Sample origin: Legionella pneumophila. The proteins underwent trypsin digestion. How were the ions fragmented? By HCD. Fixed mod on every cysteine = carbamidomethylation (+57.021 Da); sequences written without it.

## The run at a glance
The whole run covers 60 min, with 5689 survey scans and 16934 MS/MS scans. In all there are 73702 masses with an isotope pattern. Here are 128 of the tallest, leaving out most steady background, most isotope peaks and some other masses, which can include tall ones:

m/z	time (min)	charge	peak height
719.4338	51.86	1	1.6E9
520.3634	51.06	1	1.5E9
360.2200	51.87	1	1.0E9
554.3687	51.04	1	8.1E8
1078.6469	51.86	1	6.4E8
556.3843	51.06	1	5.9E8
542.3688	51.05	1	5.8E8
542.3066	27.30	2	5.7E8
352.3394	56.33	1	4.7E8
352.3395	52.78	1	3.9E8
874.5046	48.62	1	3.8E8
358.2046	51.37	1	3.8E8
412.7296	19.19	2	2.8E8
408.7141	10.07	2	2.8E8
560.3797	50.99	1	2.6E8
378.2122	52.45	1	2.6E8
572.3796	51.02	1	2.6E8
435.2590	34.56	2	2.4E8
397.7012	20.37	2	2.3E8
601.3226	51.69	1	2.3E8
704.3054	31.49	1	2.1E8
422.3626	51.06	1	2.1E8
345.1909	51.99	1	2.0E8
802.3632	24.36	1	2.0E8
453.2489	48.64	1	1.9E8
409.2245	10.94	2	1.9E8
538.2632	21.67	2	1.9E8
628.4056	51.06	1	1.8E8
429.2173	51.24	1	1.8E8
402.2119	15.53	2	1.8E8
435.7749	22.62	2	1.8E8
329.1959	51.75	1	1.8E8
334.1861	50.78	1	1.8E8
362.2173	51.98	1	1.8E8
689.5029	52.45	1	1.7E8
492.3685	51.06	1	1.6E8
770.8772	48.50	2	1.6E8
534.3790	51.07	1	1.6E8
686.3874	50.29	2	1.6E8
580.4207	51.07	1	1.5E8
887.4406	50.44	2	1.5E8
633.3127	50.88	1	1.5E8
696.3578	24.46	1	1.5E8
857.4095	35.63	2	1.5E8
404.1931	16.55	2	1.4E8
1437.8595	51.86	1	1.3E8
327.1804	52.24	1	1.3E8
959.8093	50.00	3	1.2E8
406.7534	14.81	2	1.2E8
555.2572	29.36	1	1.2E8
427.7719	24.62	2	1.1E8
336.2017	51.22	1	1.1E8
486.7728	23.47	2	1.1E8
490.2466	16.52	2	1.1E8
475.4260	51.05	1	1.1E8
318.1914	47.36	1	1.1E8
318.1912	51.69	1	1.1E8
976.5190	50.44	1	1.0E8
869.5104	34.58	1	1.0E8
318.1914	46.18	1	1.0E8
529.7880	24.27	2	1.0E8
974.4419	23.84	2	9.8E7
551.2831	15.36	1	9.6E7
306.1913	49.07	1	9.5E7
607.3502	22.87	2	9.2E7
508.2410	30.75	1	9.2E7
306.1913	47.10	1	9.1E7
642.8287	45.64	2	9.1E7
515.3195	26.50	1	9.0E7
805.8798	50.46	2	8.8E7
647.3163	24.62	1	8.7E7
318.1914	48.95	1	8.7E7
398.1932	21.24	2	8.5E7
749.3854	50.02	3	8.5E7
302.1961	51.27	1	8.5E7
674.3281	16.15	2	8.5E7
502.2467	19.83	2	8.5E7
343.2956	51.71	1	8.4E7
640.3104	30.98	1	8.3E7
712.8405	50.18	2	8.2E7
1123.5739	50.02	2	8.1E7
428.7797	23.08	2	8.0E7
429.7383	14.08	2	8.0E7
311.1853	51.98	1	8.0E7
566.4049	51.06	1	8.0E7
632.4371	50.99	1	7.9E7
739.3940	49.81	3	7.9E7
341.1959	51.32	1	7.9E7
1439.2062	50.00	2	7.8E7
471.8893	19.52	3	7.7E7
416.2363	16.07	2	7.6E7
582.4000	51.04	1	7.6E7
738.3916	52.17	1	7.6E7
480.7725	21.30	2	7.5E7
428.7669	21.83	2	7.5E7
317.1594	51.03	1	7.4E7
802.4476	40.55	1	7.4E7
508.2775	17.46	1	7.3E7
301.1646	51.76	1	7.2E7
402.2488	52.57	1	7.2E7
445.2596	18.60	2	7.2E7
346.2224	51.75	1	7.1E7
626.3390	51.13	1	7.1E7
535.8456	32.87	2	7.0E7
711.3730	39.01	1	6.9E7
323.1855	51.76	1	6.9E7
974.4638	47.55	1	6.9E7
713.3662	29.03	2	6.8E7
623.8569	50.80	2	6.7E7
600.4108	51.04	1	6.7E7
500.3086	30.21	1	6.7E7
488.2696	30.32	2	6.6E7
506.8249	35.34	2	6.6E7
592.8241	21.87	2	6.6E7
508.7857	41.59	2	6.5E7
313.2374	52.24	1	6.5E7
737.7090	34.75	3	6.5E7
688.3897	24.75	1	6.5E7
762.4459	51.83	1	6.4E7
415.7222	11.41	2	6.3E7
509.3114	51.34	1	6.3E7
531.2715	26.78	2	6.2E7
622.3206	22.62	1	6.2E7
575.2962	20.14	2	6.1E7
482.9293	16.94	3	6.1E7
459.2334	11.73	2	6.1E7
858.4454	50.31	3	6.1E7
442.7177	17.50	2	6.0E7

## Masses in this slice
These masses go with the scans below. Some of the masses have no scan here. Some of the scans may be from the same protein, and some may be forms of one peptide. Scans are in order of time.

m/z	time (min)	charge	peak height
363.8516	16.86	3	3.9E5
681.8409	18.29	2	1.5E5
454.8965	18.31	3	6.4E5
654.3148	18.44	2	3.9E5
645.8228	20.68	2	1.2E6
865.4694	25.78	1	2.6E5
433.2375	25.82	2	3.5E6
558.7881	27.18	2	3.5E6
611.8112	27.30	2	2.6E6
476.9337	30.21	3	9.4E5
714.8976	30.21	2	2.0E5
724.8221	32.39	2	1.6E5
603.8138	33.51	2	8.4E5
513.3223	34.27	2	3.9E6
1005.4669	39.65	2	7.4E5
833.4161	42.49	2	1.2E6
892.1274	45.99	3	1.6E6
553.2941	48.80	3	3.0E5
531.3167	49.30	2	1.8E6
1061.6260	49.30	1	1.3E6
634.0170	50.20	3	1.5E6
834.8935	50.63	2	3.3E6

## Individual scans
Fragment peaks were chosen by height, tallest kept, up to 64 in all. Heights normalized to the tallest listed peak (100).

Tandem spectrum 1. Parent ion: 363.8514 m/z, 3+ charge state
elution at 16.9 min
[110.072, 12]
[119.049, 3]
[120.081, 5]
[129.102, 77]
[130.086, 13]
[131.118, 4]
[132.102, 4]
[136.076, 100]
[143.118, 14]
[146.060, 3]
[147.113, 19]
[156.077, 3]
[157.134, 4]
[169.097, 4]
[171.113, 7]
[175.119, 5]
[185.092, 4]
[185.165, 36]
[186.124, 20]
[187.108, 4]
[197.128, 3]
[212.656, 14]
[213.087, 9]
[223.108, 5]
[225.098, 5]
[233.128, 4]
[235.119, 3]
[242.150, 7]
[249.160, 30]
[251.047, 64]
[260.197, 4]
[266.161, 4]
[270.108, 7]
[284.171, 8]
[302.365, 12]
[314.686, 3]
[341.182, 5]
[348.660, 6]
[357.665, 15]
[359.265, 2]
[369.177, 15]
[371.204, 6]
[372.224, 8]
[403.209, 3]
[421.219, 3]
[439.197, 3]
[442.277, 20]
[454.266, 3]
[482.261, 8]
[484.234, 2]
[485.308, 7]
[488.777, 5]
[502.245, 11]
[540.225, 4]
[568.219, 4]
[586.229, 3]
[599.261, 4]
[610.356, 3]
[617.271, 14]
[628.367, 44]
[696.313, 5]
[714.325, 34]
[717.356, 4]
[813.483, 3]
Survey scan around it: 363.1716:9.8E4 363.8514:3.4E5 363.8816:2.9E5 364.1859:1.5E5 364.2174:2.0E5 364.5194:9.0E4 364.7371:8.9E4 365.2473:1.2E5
Annotation:
110.07	Imm-H
129.10	y1-18
130.09	y1-17
136.08	Imm-Y
147.11	y1
185.17	a2
266.16	y2-18
284.17	y2
348.66	y6-18(2+)
357.67	y6(2+)
371.20	y3
439.20	y7(2+)
484.23	y4-18
502.25	y4
568.22	PDMSH internal
599.26	y5-18
617.27	y5
696.31	y6-18
714.33	y6
Plausible peptides:
1. VIYPDMSHK, probability 99%

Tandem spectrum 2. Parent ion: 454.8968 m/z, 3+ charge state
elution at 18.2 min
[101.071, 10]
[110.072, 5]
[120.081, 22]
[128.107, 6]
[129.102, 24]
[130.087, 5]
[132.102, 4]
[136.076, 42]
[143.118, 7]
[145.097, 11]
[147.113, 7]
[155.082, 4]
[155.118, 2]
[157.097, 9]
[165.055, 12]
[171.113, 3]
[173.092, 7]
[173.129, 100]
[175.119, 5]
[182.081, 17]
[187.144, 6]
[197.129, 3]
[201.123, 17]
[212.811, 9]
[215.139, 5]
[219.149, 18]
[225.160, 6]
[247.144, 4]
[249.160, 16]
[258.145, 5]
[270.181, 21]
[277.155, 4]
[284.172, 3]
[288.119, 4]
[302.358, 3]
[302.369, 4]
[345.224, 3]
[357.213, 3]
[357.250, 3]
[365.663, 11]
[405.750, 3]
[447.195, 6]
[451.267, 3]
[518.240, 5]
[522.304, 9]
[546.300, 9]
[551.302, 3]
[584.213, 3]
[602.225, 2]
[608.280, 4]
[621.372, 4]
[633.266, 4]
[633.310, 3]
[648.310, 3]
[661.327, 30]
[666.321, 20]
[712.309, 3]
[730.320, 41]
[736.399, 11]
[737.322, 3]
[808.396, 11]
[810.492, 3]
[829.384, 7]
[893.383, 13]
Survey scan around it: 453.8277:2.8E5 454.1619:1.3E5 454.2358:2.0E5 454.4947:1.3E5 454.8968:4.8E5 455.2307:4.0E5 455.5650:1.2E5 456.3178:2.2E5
Annotation:
110.07	Imm-H
129.10	y1-18
130.09	y1-17
136.08	Imm-Y
147.11	y1
157.10	VG internal
173.13	a2
201.12	b2
249.16	IY-28 internal
258.15	b3
270.18	GVI internal
277.16	IY internal
284.17	y2
357.21	b4
365.66	y6(2+)
447.20	y7(2+)
518.24	y4
584.21	PDM[+15.9949]SH internal
633.27	y5
666.32	y6-64
712.31	y6-18
730.32	y6
829.38	y7-64
893.38	y7
Plausible peptides:
1. TVGVIYPDM[+15.9949]SHK, probability 99%

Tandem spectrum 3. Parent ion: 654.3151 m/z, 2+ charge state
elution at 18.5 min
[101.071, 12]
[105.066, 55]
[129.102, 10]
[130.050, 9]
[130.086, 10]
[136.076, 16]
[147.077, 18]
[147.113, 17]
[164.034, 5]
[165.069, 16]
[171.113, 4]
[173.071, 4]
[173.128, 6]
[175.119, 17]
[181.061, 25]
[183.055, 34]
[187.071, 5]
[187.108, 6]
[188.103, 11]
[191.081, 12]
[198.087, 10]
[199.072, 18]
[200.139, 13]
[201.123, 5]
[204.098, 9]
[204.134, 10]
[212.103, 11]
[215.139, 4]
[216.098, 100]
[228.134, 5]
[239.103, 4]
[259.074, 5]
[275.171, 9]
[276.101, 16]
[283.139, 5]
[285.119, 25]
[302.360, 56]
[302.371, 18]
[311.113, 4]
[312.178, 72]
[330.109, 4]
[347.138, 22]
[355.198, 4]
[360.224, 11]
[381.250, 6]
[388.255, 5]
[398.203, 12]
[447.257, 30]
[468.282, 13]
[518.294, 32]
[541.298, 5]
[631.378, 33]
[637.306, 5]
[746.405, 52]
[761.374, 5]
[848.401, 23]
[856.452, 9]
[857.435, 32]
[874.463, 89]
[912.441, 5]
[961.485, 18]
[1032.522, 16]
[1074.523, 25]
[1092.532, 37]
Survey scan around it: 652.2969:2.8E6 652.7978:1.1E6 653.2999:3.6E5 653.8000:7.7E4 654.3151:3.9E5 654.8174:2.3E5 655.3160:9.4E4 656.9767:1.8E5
Annotation:
101.07	Imm-Q
129.10	y1-18
130.09	y1-17
147.11	y1
187.11	y2-17
204.13	y2
212.10	b2-64
259.07	b2-17
275.17	y3
276.10	b2
283.14	b3-64
330.11	b3-17
347.14	b3
388.26	y4
761.37	y7
848.40	y8
961.49	y9
1032.52	y10
Plausible peptides:
1. M[+15.9949]QALSN[+0.9840]EELAGK, probability 85%

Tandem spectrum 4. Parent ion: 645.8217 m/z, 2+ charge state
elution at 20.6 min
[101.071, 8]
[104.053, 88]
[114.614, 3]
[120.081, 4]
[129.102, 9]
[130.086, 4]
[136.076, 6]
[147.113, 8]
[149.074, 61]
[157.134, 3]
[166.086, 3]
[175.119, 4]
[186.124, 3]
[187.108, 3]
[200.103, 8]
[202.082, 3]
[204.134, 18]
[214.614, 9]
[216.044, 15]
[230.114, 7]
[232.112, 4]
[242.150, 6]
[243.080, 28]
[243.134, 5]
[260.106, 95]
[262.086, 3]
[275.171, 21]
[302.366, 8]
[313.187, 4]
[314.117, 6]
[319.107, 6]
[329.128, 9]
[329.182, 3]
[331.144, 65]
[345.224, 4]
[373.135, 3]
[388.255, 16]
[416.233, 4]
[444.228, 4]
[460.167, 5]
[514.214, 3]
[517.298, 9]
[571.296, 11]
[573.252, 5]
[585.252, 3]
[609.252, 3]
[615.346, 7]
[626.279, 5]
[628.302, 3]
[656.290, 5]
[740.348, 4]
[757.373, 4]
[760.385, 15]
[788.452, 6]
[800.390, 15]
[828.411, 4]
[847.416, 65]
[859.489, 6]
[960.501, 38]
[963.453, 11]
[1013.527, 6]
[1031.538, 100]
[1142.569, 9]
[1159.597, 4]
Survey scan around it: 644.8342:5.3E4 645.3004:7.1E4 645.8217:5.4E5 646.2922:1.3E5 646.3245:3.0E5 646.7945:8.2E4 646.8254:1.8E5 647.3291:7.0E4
Compared with scan 3, this peptide measures about 16.99 Da lighter. Shared peaks include scan 3's y1, y2, y3 and y4.
Annotation:
101.07	Imm-Q
104.05	Imm-M
129.10	y1-18
130.09	y1-17
147.11	y1
186.12	y2-18
187.11	y2-17
200.10	QA internal
202.08	SN internal
204.13	y2
232.11	a2
242.15	LAG internal
243.08	b2-17
243.13	EL internal
260.11	b2
275.17	y3
313.19	QAL internal
314.12	b3-17
331.14	b3
373.14	NEE internal
388.26	y4
416.23	a4
444.23	b4
460.17	SNEE internal
517.30	y5
571.30	y11-18(2+)
760.39	y7
847.42	y8
960.50	y9
1013.53	y10-18
1031.54	y10
1142.57	y11-17
1159.60	y11
Plausible peptides:
1. MQALSNEELAGK, probability 99%

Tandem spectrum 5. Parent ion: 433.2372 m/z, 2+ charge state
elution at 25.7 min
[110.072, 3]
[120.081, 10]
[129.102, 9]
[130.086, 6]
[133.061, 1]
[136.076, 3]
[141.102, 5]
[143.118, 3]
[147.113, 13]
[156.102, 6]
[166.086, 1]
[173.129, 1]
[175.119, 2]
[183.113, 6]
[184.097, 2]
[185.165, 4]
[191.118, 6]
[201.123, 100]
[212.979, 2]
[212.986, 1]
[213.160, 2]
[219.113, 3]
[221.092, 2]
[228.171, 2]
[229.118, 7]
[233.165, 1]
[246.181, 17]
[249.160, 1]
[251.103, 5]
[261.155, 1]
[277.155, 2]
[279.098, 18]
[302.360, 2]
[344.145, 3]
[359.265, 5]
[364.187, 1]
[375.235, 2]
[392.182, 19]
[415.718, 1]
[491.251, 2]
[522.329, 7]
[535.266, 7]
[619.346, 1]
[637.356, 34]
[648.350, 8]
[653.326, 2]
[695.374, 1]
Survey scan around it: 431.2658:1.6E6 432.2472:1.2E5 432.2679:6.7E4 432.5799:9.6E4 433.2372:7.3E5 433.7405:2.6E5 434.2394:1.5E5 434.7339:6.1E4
Annotation:
129.10	y1-18
130.09	y1-17
136.08	Imm-Y
147.11	y1
185.17	IV-28 internal
201.12	a2
213.16	IV internal
228.17	y2-18
229.12	b2
246.18	y2
249.16	YI-28 internal
251.10	DY-28 internal
277.16	YI internal
279.10	DY internal
344.15	b3
359.27	y3
392.18	IDY internal
491.25	DYIV internal
522.33	y4
619.35	y5-18
637.36	y5
Plausible peptides:
1. DIDYIVK, probability 99%

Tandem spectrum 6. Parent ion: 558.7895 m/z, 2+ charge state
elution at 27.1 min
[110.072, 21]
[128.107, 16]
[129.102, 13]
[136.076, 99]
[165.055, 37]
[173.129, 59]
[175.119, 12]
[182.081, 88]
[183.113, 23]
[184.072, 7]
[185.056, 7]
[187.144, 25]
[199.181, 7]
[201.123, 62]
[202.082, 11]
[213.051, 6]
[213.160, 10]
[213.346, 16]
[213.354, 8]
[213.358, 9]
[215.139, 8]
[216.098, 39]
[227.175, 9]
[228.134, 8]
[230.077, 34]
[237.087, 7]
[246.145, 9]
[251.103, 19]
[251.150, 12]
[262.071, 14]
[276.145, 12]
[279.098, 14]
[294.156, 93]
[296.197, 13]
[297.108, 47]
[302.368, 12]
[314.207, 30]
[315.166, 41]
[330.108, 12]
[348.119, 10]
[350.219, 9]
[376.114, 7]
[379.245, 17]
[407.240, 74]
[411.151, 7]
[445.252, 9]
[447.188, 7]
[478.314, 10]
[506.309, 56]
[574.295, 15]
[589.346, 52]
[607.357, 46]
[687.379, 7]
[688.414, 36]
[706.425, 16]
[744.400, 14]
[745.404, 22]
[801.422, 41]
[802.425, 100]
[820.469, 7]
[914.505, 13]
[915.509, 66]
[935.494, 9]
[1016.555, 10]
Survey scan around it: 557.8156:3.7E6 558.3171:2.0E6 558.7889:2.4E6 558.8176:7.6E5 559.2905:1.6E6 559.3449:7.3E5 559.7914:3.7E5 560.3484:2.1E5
Annotation:
110.07	Imm-H
129.10	a2
136.08	Imm-Y
173.13	VT-28 internal
182.08	y1
183.11	VT-18 internal
201.12	VT internal
202.08	ND-28 internal
213.16	IV internal
230.08	ND internal
251.15	HI internal
276.15	b3-18
279.10	y2-18
294.16	b3
296.20	IVT-18 internal
297.11	y2
314.21	IVT internal
315.17	TVN internal
350.22	VHI internal
379.25	a4
407.24	b4
411.15	y3
478.31	a5
506.31	b5
589.35	b6-18
607.36	b6
688.41	b7-18
706.43	b7
820.47	b8
935.49	b9
Plausible peptides:
1. GVHIVTVNDY, probability 99%

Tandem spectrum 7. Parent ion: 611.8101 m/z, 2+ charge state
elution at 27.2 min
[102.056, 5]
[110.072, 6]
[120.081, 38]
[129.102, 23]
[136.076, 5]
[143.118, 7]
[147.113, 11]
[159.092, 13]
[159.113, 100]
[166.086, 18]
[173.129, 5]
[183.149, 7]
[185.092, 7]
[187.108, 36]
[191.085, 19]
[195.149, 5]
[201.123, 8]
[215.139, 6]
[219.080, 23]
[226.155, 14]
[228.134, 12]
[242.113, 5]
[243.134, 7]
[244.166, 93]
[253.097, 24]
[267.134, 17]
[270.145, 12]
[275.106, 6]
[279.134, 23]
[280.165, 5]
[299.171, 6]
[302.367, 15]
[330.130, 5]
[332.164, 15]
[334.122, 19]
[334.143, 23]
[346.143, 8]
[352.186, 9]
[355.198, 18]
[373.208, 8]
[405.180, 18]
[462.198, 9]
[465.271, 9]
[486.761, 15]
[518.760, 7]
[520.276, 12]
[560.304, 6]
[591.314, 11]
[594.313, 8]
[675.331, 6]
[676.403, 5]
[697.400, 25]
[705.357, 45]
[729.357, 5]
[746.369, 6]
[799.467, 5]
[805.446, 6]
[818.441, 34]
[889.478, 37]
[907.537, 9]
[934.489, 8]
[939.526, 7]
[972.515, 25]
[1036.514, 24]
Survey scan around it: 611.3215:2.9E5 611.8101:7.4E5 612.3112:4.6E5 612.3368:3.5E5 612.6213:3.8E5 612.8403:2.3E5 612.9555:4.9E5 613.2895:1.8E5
Annotation:
102.06	Imm-E
120.08	Imm-F
129.10	y1-18
147.11	y1
159.11	a2
187.11	b2
191.09	M[+15.9949]A-28 internal
219.08	M[+15.9949]A internal
226.16	y2-18
228.13	IN internal
244.17	y2
270.15	b3-64
299.17	AIN internal
332.16	M[+15.9949]AI internal
334.14	b3
355.20	y3-18
373.21	y3
405.18	b4
462.20	NAFE internal
486.76	y9-64(2+)
518.76	y9(2+)
520.28	y4
591.31	y5
705.36	y6
818.44	y7
889.48	y8
972.52	y9-64
1036.51	y9
Plausible peptides:
1. SVM[+15.9949]AINAFEPK, probability 99%

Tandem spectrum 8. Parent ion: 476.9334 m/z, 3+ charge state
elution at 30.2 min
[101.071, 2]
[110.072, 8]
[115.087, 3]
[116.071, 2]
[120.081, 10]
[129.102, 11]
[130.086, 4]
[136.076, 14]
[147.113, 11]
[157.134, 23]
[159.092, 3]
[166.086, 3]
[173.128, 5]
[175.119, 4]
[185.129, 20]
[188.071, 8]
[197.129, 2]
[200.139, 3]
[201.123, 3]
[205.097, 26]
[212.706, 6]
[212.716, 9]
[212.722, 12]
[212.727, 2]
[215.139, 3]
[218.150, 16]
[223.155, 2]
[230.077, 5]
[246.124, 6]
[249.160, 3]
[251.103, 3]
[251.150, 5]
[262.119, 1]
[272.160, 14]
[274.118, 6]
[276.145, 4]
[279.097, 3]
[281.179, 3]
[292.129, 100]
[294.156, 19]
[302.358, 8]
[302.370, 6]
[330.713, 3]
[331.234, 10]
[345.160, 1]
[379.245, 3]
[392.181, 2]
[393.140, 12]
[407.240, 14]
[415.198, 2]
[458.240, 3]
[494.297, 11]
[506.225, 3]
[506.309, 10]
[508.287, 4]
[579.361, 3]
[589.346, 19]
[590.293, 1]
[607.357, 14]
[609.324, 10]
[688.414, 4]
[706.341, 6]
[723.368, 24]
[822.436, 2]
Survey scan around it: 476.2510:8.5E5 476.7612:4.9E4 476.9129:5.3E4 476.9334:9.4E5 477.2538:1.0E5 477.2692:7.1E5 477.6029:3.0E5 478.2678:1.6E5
Compared with scan 6, the neutral mass is about 312.21 Da heavier. Shared peaks include scan 6's b3, b4, b5 and b6. Moved by the same mass: that scan's y1 to 494.30 (y4 here), y2 to 609.32 (y5 here), y3 to 723.37 (y6 here).
Annotation:
110.07	Imm-H
129.10	a2
130.09	y1-17
136.08	Imm-Y
147.11	y1
200.14	y2-18
201.12	y2-17
218.15	y2
276.15	b3-18
294.16	b3
331.23	y3
379.25	a4
392.18	DYL internal
393.14	NDY internal
407.24	b4
494.30	y4
506.23	NDYL internal
506.31	b5
579.36	a6
589.35	b6-18
607.36	b6
609.32	y5
688.41	b7-18
706.34	y6-17
723.37	y6
822.44	y7
Plausible peptides:
1. GVHIVTVNDYLAK, probability 99%

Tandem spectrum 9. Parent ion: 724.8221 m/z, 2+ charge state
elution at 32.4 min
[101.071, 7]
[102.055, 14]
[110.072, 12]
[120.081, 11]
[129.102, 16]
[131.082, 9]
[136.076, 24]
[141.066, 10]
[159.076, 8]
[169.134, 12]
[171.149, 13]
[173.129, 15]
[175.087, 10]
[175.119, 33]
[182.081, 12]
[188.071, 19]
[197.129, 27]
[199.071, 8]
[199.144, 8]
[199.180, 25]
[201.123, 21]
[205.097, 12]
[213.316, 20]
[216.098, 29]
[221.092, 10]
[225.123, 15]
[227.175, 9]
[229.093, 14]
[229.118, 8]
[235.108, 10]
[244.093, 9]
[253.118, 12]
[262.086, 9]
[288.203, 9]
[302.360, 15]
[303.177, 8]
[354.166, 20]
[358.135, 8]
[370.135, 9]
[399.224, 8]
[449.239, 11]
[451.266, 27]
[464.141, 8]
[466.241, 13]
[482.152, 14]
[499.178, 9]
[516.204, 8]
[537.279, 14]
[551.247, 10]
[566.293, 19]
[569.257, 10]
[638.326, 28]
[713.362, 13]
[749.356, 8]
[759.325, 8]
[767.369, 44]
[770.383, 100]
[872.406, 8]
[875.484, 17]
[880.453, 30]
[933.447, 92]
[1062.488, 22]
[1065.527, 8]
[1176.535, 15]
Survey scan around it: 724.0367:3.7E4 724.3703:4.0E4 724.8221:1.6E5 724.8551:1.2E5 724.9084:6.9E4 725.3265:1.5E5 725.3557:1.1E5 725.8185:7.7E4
Annotation:
102.06	Imm-E
120.08	Imm-F
131.08	a2
136.08	Imm-Y
141.07	b2-18
159.08	b2
175.12	y1
288.20	y2
358.14	NNE internal
370.14	b4-17
451.27	y3
499.18	b5-17
516.20	b5
566.29	y4
713.36	y5
770.38	y6
933.45	y7
1062.49	y8
1176.54	y9
Plausible peptides:
1. GTNNEYGFDYLR, probability 90%

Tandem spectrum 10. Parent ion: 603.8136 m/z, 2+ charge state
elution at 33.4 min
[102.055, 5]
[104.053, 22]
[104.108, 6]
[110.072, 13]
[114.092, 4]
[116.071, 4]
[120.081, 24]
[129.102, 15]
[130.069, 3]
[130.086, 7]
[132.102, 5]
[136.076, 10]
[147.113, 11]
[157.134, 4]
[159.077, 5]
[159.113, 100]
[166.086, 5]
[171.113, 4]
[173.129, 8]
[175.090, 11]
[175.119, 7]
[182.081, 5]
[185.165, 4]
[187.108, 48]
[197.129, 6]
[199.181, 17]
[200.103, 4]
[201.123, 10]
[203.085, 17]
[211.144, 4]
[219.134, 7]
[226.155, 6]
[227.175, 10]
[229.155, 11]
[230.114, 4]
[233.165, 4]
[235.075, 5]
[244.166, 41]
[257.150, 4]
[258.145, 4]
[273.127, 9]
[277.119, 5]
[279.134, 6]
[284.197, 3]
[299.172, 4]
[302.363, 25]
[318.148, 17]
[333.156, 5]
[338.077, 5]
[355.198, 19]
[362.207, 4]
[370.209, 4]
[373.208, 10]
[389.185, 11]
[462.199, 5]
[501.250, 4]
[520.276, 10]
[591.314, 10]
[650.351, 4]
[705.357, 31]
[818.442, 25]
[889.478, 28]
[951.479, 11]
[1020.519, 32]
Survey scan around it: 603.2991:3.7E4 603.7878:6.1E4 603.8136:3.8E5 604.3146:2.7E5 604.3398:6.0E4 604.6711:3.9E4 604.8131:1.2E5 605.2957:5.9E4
Relative to scan 7, this peptide measures about 15.99 Da lighter. The peaks in common include scan 7's y1, y2, y3, y4, y5, y6, y7 and y8. Moved by the same mass: scan 7's b3 to 318.15, b4 to 389.19, y9 to 1020.52.
Annotation:
102.06	Imm-E
104.05	Imm-M
120.08	Imm-F
129.10	y1-18
130.09	y1-17
147.11	y1
159.11	a2
175.09	MA-28 internal
187.11	b2
203.09	MA internal
226.16	y2-18
244.17	y2
277.12	FE internal
299.17	AIN internal
318.15	b3
333.16	NAF internal
355.20	y3-18
370.21	AINA internal
373.21	y3
389.19	b4
462.20	NAFE internal
520.28	y4
591.31	y5
705.36	y6
818.44	y7
889.48	y8
1020.52	y9
Plausible peptides:
1. SVMAINAFEPK, probability 99%

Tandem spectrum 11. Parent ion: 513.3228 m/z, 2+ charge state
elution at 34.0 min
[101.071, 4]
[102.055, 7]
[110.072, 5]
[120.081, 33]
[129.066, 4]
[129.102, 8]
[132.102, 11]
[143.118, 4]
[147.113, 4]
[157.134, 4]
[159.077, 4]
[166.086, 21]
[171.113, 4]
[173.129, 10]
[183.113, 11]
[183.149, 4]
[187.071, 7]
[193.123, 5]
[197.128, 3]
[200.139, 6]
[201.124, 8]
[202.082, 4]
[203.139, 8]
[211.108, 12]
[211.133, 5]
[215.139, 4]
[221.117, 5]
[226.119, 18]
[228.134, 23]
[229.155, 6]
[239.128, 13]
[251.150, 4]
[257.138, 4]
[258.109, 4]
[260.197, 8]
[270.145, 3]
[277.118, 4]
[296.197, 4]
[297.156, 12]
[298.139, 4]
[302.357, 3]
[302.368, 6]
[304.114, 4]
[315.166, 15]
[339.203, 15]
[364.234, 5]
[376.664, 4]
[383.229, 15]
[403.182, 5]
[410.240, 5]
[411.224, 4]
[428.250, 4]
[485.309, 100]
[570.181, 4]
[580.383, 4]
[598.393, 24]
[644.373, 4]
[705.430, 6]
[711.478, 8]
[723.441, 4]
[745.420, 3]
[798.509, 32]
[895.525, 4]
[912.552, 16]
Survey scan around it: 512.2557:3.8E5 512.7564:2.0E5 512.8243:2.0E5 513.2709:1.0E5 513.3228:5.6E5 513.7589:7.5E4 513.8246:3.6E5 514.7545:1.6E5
Annotation:
101.07	Imm-Q
129.10	y1-18
147.11	y1
173.13	SL-28 internal
183.11	SL-18 internal
200.14	a2
201.12	SL internal
202.08	NS internal
211.11	b2-17
226.12	PQ internal
228.13	b2
260.20	y2
297.16	b3-18
298.14	b3-17
315.17	b3
339.20	IPQ internal
410.24	b4-18
411.22	b4-17
428.25	b4
485.31	y4
598.39	y5
711.48	y6
798.51	y7
895.53	y8-17
912.55	y8
Plausible peptides:
1. INSLIPQLK, probability 99%

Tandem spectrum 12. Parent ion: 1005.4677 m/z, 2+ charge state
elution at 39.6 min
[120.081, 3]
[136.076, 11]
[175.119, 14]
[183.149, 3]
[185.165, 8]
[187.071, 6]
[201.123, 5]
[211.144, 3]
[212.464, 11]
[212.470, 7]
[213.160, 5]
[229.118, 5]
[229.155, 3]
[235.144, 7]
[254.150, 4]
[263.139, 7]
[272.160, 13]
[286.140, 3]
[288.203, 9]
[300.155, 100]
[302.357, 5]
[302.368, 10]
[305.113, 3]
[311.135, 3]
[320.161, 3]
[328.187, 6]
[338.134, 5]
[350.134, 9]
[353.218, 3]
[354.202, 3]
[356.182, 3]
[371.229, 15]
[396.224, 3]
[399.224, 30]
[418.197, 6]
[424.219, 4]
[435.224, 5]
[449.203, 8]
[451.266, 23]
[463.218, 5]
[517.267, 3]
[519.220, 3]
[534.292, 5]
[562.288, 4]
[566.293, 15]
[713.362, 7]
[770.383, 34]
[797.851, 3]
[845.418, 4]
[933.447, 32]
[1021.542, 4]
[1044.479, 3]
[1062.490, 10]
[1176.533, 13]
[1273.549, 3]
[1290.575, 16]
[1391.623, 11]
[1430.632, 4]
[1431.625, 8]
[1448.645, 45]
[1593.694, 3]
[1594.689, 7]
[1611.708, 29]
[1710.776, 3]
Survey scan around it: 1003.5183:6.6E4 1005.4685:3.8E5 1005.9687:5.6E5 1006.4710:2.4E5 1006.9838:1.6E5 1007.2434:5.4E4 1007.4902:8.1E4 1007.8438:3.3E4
Relative to scan 9, the neutral mass is about 561.29 Da heavier. The peaks in common include that scan's y2, y3, y4, y5, y6, y7, y8 and y9.
Annotation:
120.08	Imm-F
136.08	Imm-Y
175.12	y1
185.17	IV-28 internal
187.07	b2
201.12	DI-28 internal
213.16	IV internal
229.12	DI internal
235.14	VY-28 internal
263.14	VY internal
272.16	a3
288.20	y2
300.16	b3
320.16	VYG internal
328.19	DIV internal
350.13	EYG internal
371.23	a4
399.22	b4
451.27	y3
534.29	a5
562.29	b5
566.29	y4
713.36	y5
770.38	y6
797.85	y13-17(2+)
933.45	y7
1044.48	y8-18
1062.49	y8
1176.53	y9
1273.55	y10-17
1290.58	y10
1391.62	y11
1430.63	y12-18
1431.63	y12-17
1448.65	y12
1593.69	y13-18
1594.69	y13-17
1611.71	y13
1710.78	y14
Plausible peptides:
1. ADIVYGTNNEYGFDYLR, probability 99%

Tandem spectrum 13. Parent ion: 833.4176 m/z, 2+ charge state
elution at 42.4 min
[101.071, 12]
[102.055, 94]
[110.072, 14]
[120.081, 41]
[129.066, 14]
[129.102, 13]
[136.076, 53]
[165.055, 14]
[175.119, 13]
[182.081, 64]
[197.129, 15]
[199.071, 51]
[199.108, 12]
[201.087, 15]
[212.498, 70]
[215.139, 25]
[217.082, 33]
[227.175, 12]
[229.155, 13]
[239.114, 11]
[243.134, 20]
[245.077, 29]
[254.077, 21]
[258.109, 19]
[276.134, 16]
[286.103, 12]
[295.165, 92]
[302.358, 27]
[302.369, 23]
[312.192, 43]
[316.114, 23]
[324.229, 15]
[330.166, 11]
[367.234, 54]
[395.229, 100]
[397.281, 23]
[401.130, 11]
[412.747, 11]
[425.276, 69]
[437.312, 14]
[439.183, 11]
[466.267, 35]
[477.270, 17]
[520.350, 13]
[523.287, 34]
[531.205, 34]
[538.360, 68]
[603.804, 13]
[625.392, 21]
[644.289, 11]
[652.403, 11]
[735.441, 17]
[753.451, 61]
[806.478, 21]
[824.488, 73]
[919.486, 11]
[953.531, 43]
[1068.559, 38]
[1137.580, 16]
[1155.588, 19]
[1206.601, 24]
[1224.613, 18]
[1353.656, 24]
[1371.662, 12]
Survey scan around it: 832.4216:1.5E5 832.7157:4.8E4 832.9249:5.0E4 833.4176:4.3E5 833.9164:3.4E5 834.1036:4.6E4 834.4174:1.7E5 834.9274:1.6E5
Annotation:
101.07	GA-28 internal
102.06	Imm-E
129.07	GA internal
136.08	Imm-Y
182.08	y1
199.07	SE-18 internal
199.11	b2
201.09	AE internal
215.14	EL-28 internal
217.08	SE internal
227.18	LI internal
243.13	EL internal
245.08	ED internal
295.17	y2
312.19	b3
316.11	AED internal
324.23	PLI internal
330.17	SEL internal
397.28	a4
425.28	b4
437.31	PLII internal
520.35	b5-18
538.36	b5
625.39	b6
735.44	b8-18
753.45	b8
806.48	b9-18
824.49	b9
953.53	b10
1068.56	b11
1137.58	b12-18
1155.59	b12
1224.61	b13-18
1353.66	b14-18
1371.66	b14
Plausible peptides:
1. TPLIISGAAEDSSELY, probability 99%

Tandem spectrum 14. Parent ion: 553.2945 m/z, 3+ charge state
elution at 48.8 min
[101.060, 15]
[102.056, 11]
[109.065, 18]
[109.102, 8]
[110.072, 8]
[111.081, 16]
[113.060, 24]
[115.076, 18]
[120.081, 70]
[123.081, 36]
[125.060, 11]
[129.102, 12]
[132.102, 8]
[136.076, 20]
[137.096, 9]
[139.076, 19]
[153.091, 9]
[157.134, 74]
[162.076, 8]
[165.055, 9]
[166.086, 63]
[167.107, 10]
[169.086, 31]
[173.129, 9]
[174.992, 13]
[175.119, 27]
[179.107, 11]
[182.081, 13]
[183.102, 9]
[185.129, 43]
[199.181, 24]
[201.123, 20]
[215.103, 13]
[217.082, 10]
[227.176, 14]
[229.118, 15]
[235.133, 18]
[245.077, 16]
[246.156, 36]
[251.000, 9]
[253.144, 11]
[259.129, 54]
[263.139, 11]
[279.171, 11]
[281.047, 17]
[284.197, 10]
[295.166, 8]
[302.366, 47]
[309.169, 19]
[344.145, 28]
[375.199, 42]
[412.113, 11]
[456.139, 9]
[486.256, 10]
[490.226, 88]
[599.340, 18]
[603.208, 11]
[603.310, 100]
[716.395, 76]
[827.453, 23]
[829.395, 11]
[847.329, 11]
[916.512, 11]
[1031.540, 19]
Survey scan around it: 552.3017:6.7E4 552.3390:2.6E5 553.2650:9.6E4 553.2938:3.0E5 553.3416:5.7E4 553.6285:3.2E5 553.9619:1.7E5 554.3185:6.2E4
Annotation:
102.06	Imm-E
157.13	a2
175.12	y1
185.13	b2
246.16	y2
284.20	b3
344.15	VDE internal
375.20	y3
490.23	y4
603.31	y5
716.40	y6
829.40	b8
916.51	y8
1031.54	y9
Plausible peptides:
1. AIVDEVDSILIDEAR, probability 99%

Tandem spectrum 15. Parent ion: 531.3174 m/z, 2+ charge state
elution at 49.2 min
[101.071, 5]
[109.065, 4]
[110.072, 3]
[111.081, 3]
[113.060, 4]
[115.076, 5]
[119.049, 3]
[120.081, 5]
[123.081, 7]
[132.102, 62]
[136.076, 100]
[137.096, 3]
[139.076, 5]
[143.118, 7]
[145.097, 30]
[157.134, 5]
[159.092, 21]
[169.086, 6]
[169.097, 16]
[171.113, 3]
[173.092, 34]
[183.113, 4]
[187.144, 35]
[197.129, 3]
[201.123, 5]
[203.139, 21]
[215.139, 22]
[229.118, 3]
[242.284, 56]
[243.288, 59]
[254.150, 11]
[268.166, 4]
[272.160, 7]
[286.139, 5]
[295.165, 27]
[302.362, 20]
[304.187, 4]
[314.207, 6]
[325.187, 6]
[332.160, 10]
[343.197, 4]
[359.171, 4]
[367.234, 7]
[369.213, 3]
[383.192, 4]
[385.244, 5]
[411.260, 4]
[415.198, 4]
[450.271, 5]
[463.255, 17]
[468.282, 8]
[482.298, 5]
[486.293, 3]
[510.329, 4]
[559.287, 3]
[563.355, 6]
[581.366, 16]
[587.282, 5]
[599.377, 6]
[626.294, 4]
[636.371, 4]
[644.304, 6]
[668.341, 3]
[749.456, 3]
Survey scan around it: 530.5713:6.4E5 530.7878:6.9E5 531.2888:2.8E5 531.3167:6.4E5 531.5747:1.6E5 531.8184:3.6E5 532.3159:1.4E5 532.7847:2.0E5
Annotation:
132.10	y1
136.08	Imm-Y
143.12	VA-28 internal
145.10	AT-28 internal
169.10	PA internal
171.11	VA internal
173.09	AT internal
187.14	a2
197.13	b2-18
215.14	b2
254.15	VAT-18 internal
272.16	VAT internal
295.17	y2
314.21	b3
332.16	PAY internal
367.23	b4-18
385.24	b4
463.26	y4
468.28	b5-18
486.29	b5
581.37	b6-18
599.38	b6
749.46	b8-18
Plausible peptides:
1. TLVATLPAYL, probability 99%

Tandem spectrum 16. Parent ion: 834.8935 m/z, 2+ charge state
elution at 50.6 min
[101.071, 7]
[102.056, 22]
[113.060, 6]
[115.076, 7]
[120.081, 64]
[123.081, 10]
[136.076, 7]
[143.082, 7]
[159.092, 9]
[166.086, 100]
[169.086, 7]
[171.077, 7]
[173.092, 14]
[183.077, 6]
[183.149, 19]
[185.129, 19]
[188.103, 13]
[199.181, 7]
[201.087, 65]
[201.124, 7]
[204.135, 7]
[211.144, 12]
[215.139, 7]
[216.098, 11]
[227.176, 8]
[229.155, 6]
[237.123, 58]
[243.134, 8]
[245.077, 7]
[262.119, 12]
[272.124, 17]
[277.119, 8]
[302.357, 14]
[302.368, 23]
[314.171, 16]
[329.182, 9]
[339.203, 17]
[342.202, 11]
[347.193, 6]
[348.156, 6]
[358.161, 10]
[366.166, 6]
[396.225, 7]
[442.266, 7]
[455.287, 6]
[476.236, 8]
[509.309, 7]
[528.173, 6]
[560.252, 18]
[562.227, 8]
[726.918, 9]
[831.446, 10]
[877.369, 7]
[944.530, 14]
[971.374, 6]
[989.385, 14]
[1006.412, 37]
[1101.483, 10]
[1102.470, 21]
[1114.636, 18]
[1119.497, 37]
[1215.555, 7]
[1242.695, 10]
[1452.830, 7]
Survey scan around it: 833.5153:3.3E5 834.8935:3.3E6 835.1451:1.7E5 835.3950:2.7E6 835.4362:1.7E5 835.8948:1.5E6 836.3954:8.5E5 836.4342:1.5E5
Annotation:
102.06	Imm-E
120.08	Imm-F
166.09	y1
173.09	AE-28 internal
183.08	AE-18 internal
185.13	LA internal
199.18	LL-28 internal
201.09	AE internal
201.12	SL internal
215.14	EL-28 internal
227.18	LL internal
237.12	y2
243.13	EL internal
245.08	DE internal
262.12	b2
272.12	AEA internal
314.17	LAE internal
348.16	y3-18
358.16	LDE internal
366.17	y3
562.23	b5
877.37	b8
989.39	b9-17
1006.41	b9
1101.48	b10-18
1102.47	b10-17
1119.50	b10
1215.56	b11-17
Plausible peptides:
1. FNNGESLDELLAEAF, probability 99%

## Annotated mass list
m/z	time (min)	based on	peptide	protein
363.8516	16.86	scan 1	VIYPDMSHK	secA
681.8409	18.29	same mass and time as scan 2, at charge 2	TVGVIYPDM[+15.9949]SHK	secA
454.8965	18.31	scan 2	TVGVIYPDM[+15.9949]SHK	secA
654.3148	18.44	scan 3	M[+15.9949]QALSN[+0.9840]EELAGK	secA
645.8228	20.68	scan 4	MQALSNEELAGK	secA
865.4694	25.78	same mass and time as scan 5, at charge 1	DIDYIVK	secA
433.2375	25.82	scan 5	DIDYIVK	secA
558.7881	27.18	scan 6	GVHIVTVNDY	secA
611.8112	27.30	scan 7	SVM[+15.9949]AINAFEPK	secA
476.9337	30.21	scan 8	GVHIVTVNDYLAK	secA
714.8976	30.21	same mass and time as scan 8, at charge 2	GVHIVTVNDYLAK	secA
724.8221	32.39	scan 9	GTNNEYGFDYLR	secA
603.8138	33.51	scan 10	SVMAINAFEPK	secA
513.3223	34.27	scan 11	INSLIPQLK	secA
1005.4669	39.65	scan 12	ADIVYGTNNEYGFDYLR	secA
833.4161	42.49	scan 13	TPLIISGAAEDSSELY	secA
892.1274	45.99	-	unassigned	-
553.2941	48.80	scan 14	AIVDEVDSILIDEAR	secA
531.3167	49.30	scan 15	TLVATLPAYL	secA
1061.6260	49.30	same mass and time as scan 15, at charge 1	TLVATLPAYL	secA
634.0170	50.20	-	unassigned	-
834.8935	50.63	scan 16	FNNGESLDELLAEAF	secA

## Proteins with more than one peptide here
- Scans 1, 2, 3, 4, 5, 6, 7, 8, 9, 10, 11, 12, 13, 14, 15 and 16: 14 peptides of Protein translocase subunit SecA (secA, Q5ZVH7). These scans cover residues 24-46, 54-68, 109-118, 125-137, 153-164, 172-188, 206-236, 239-247 and 318-324 of its 896 residues.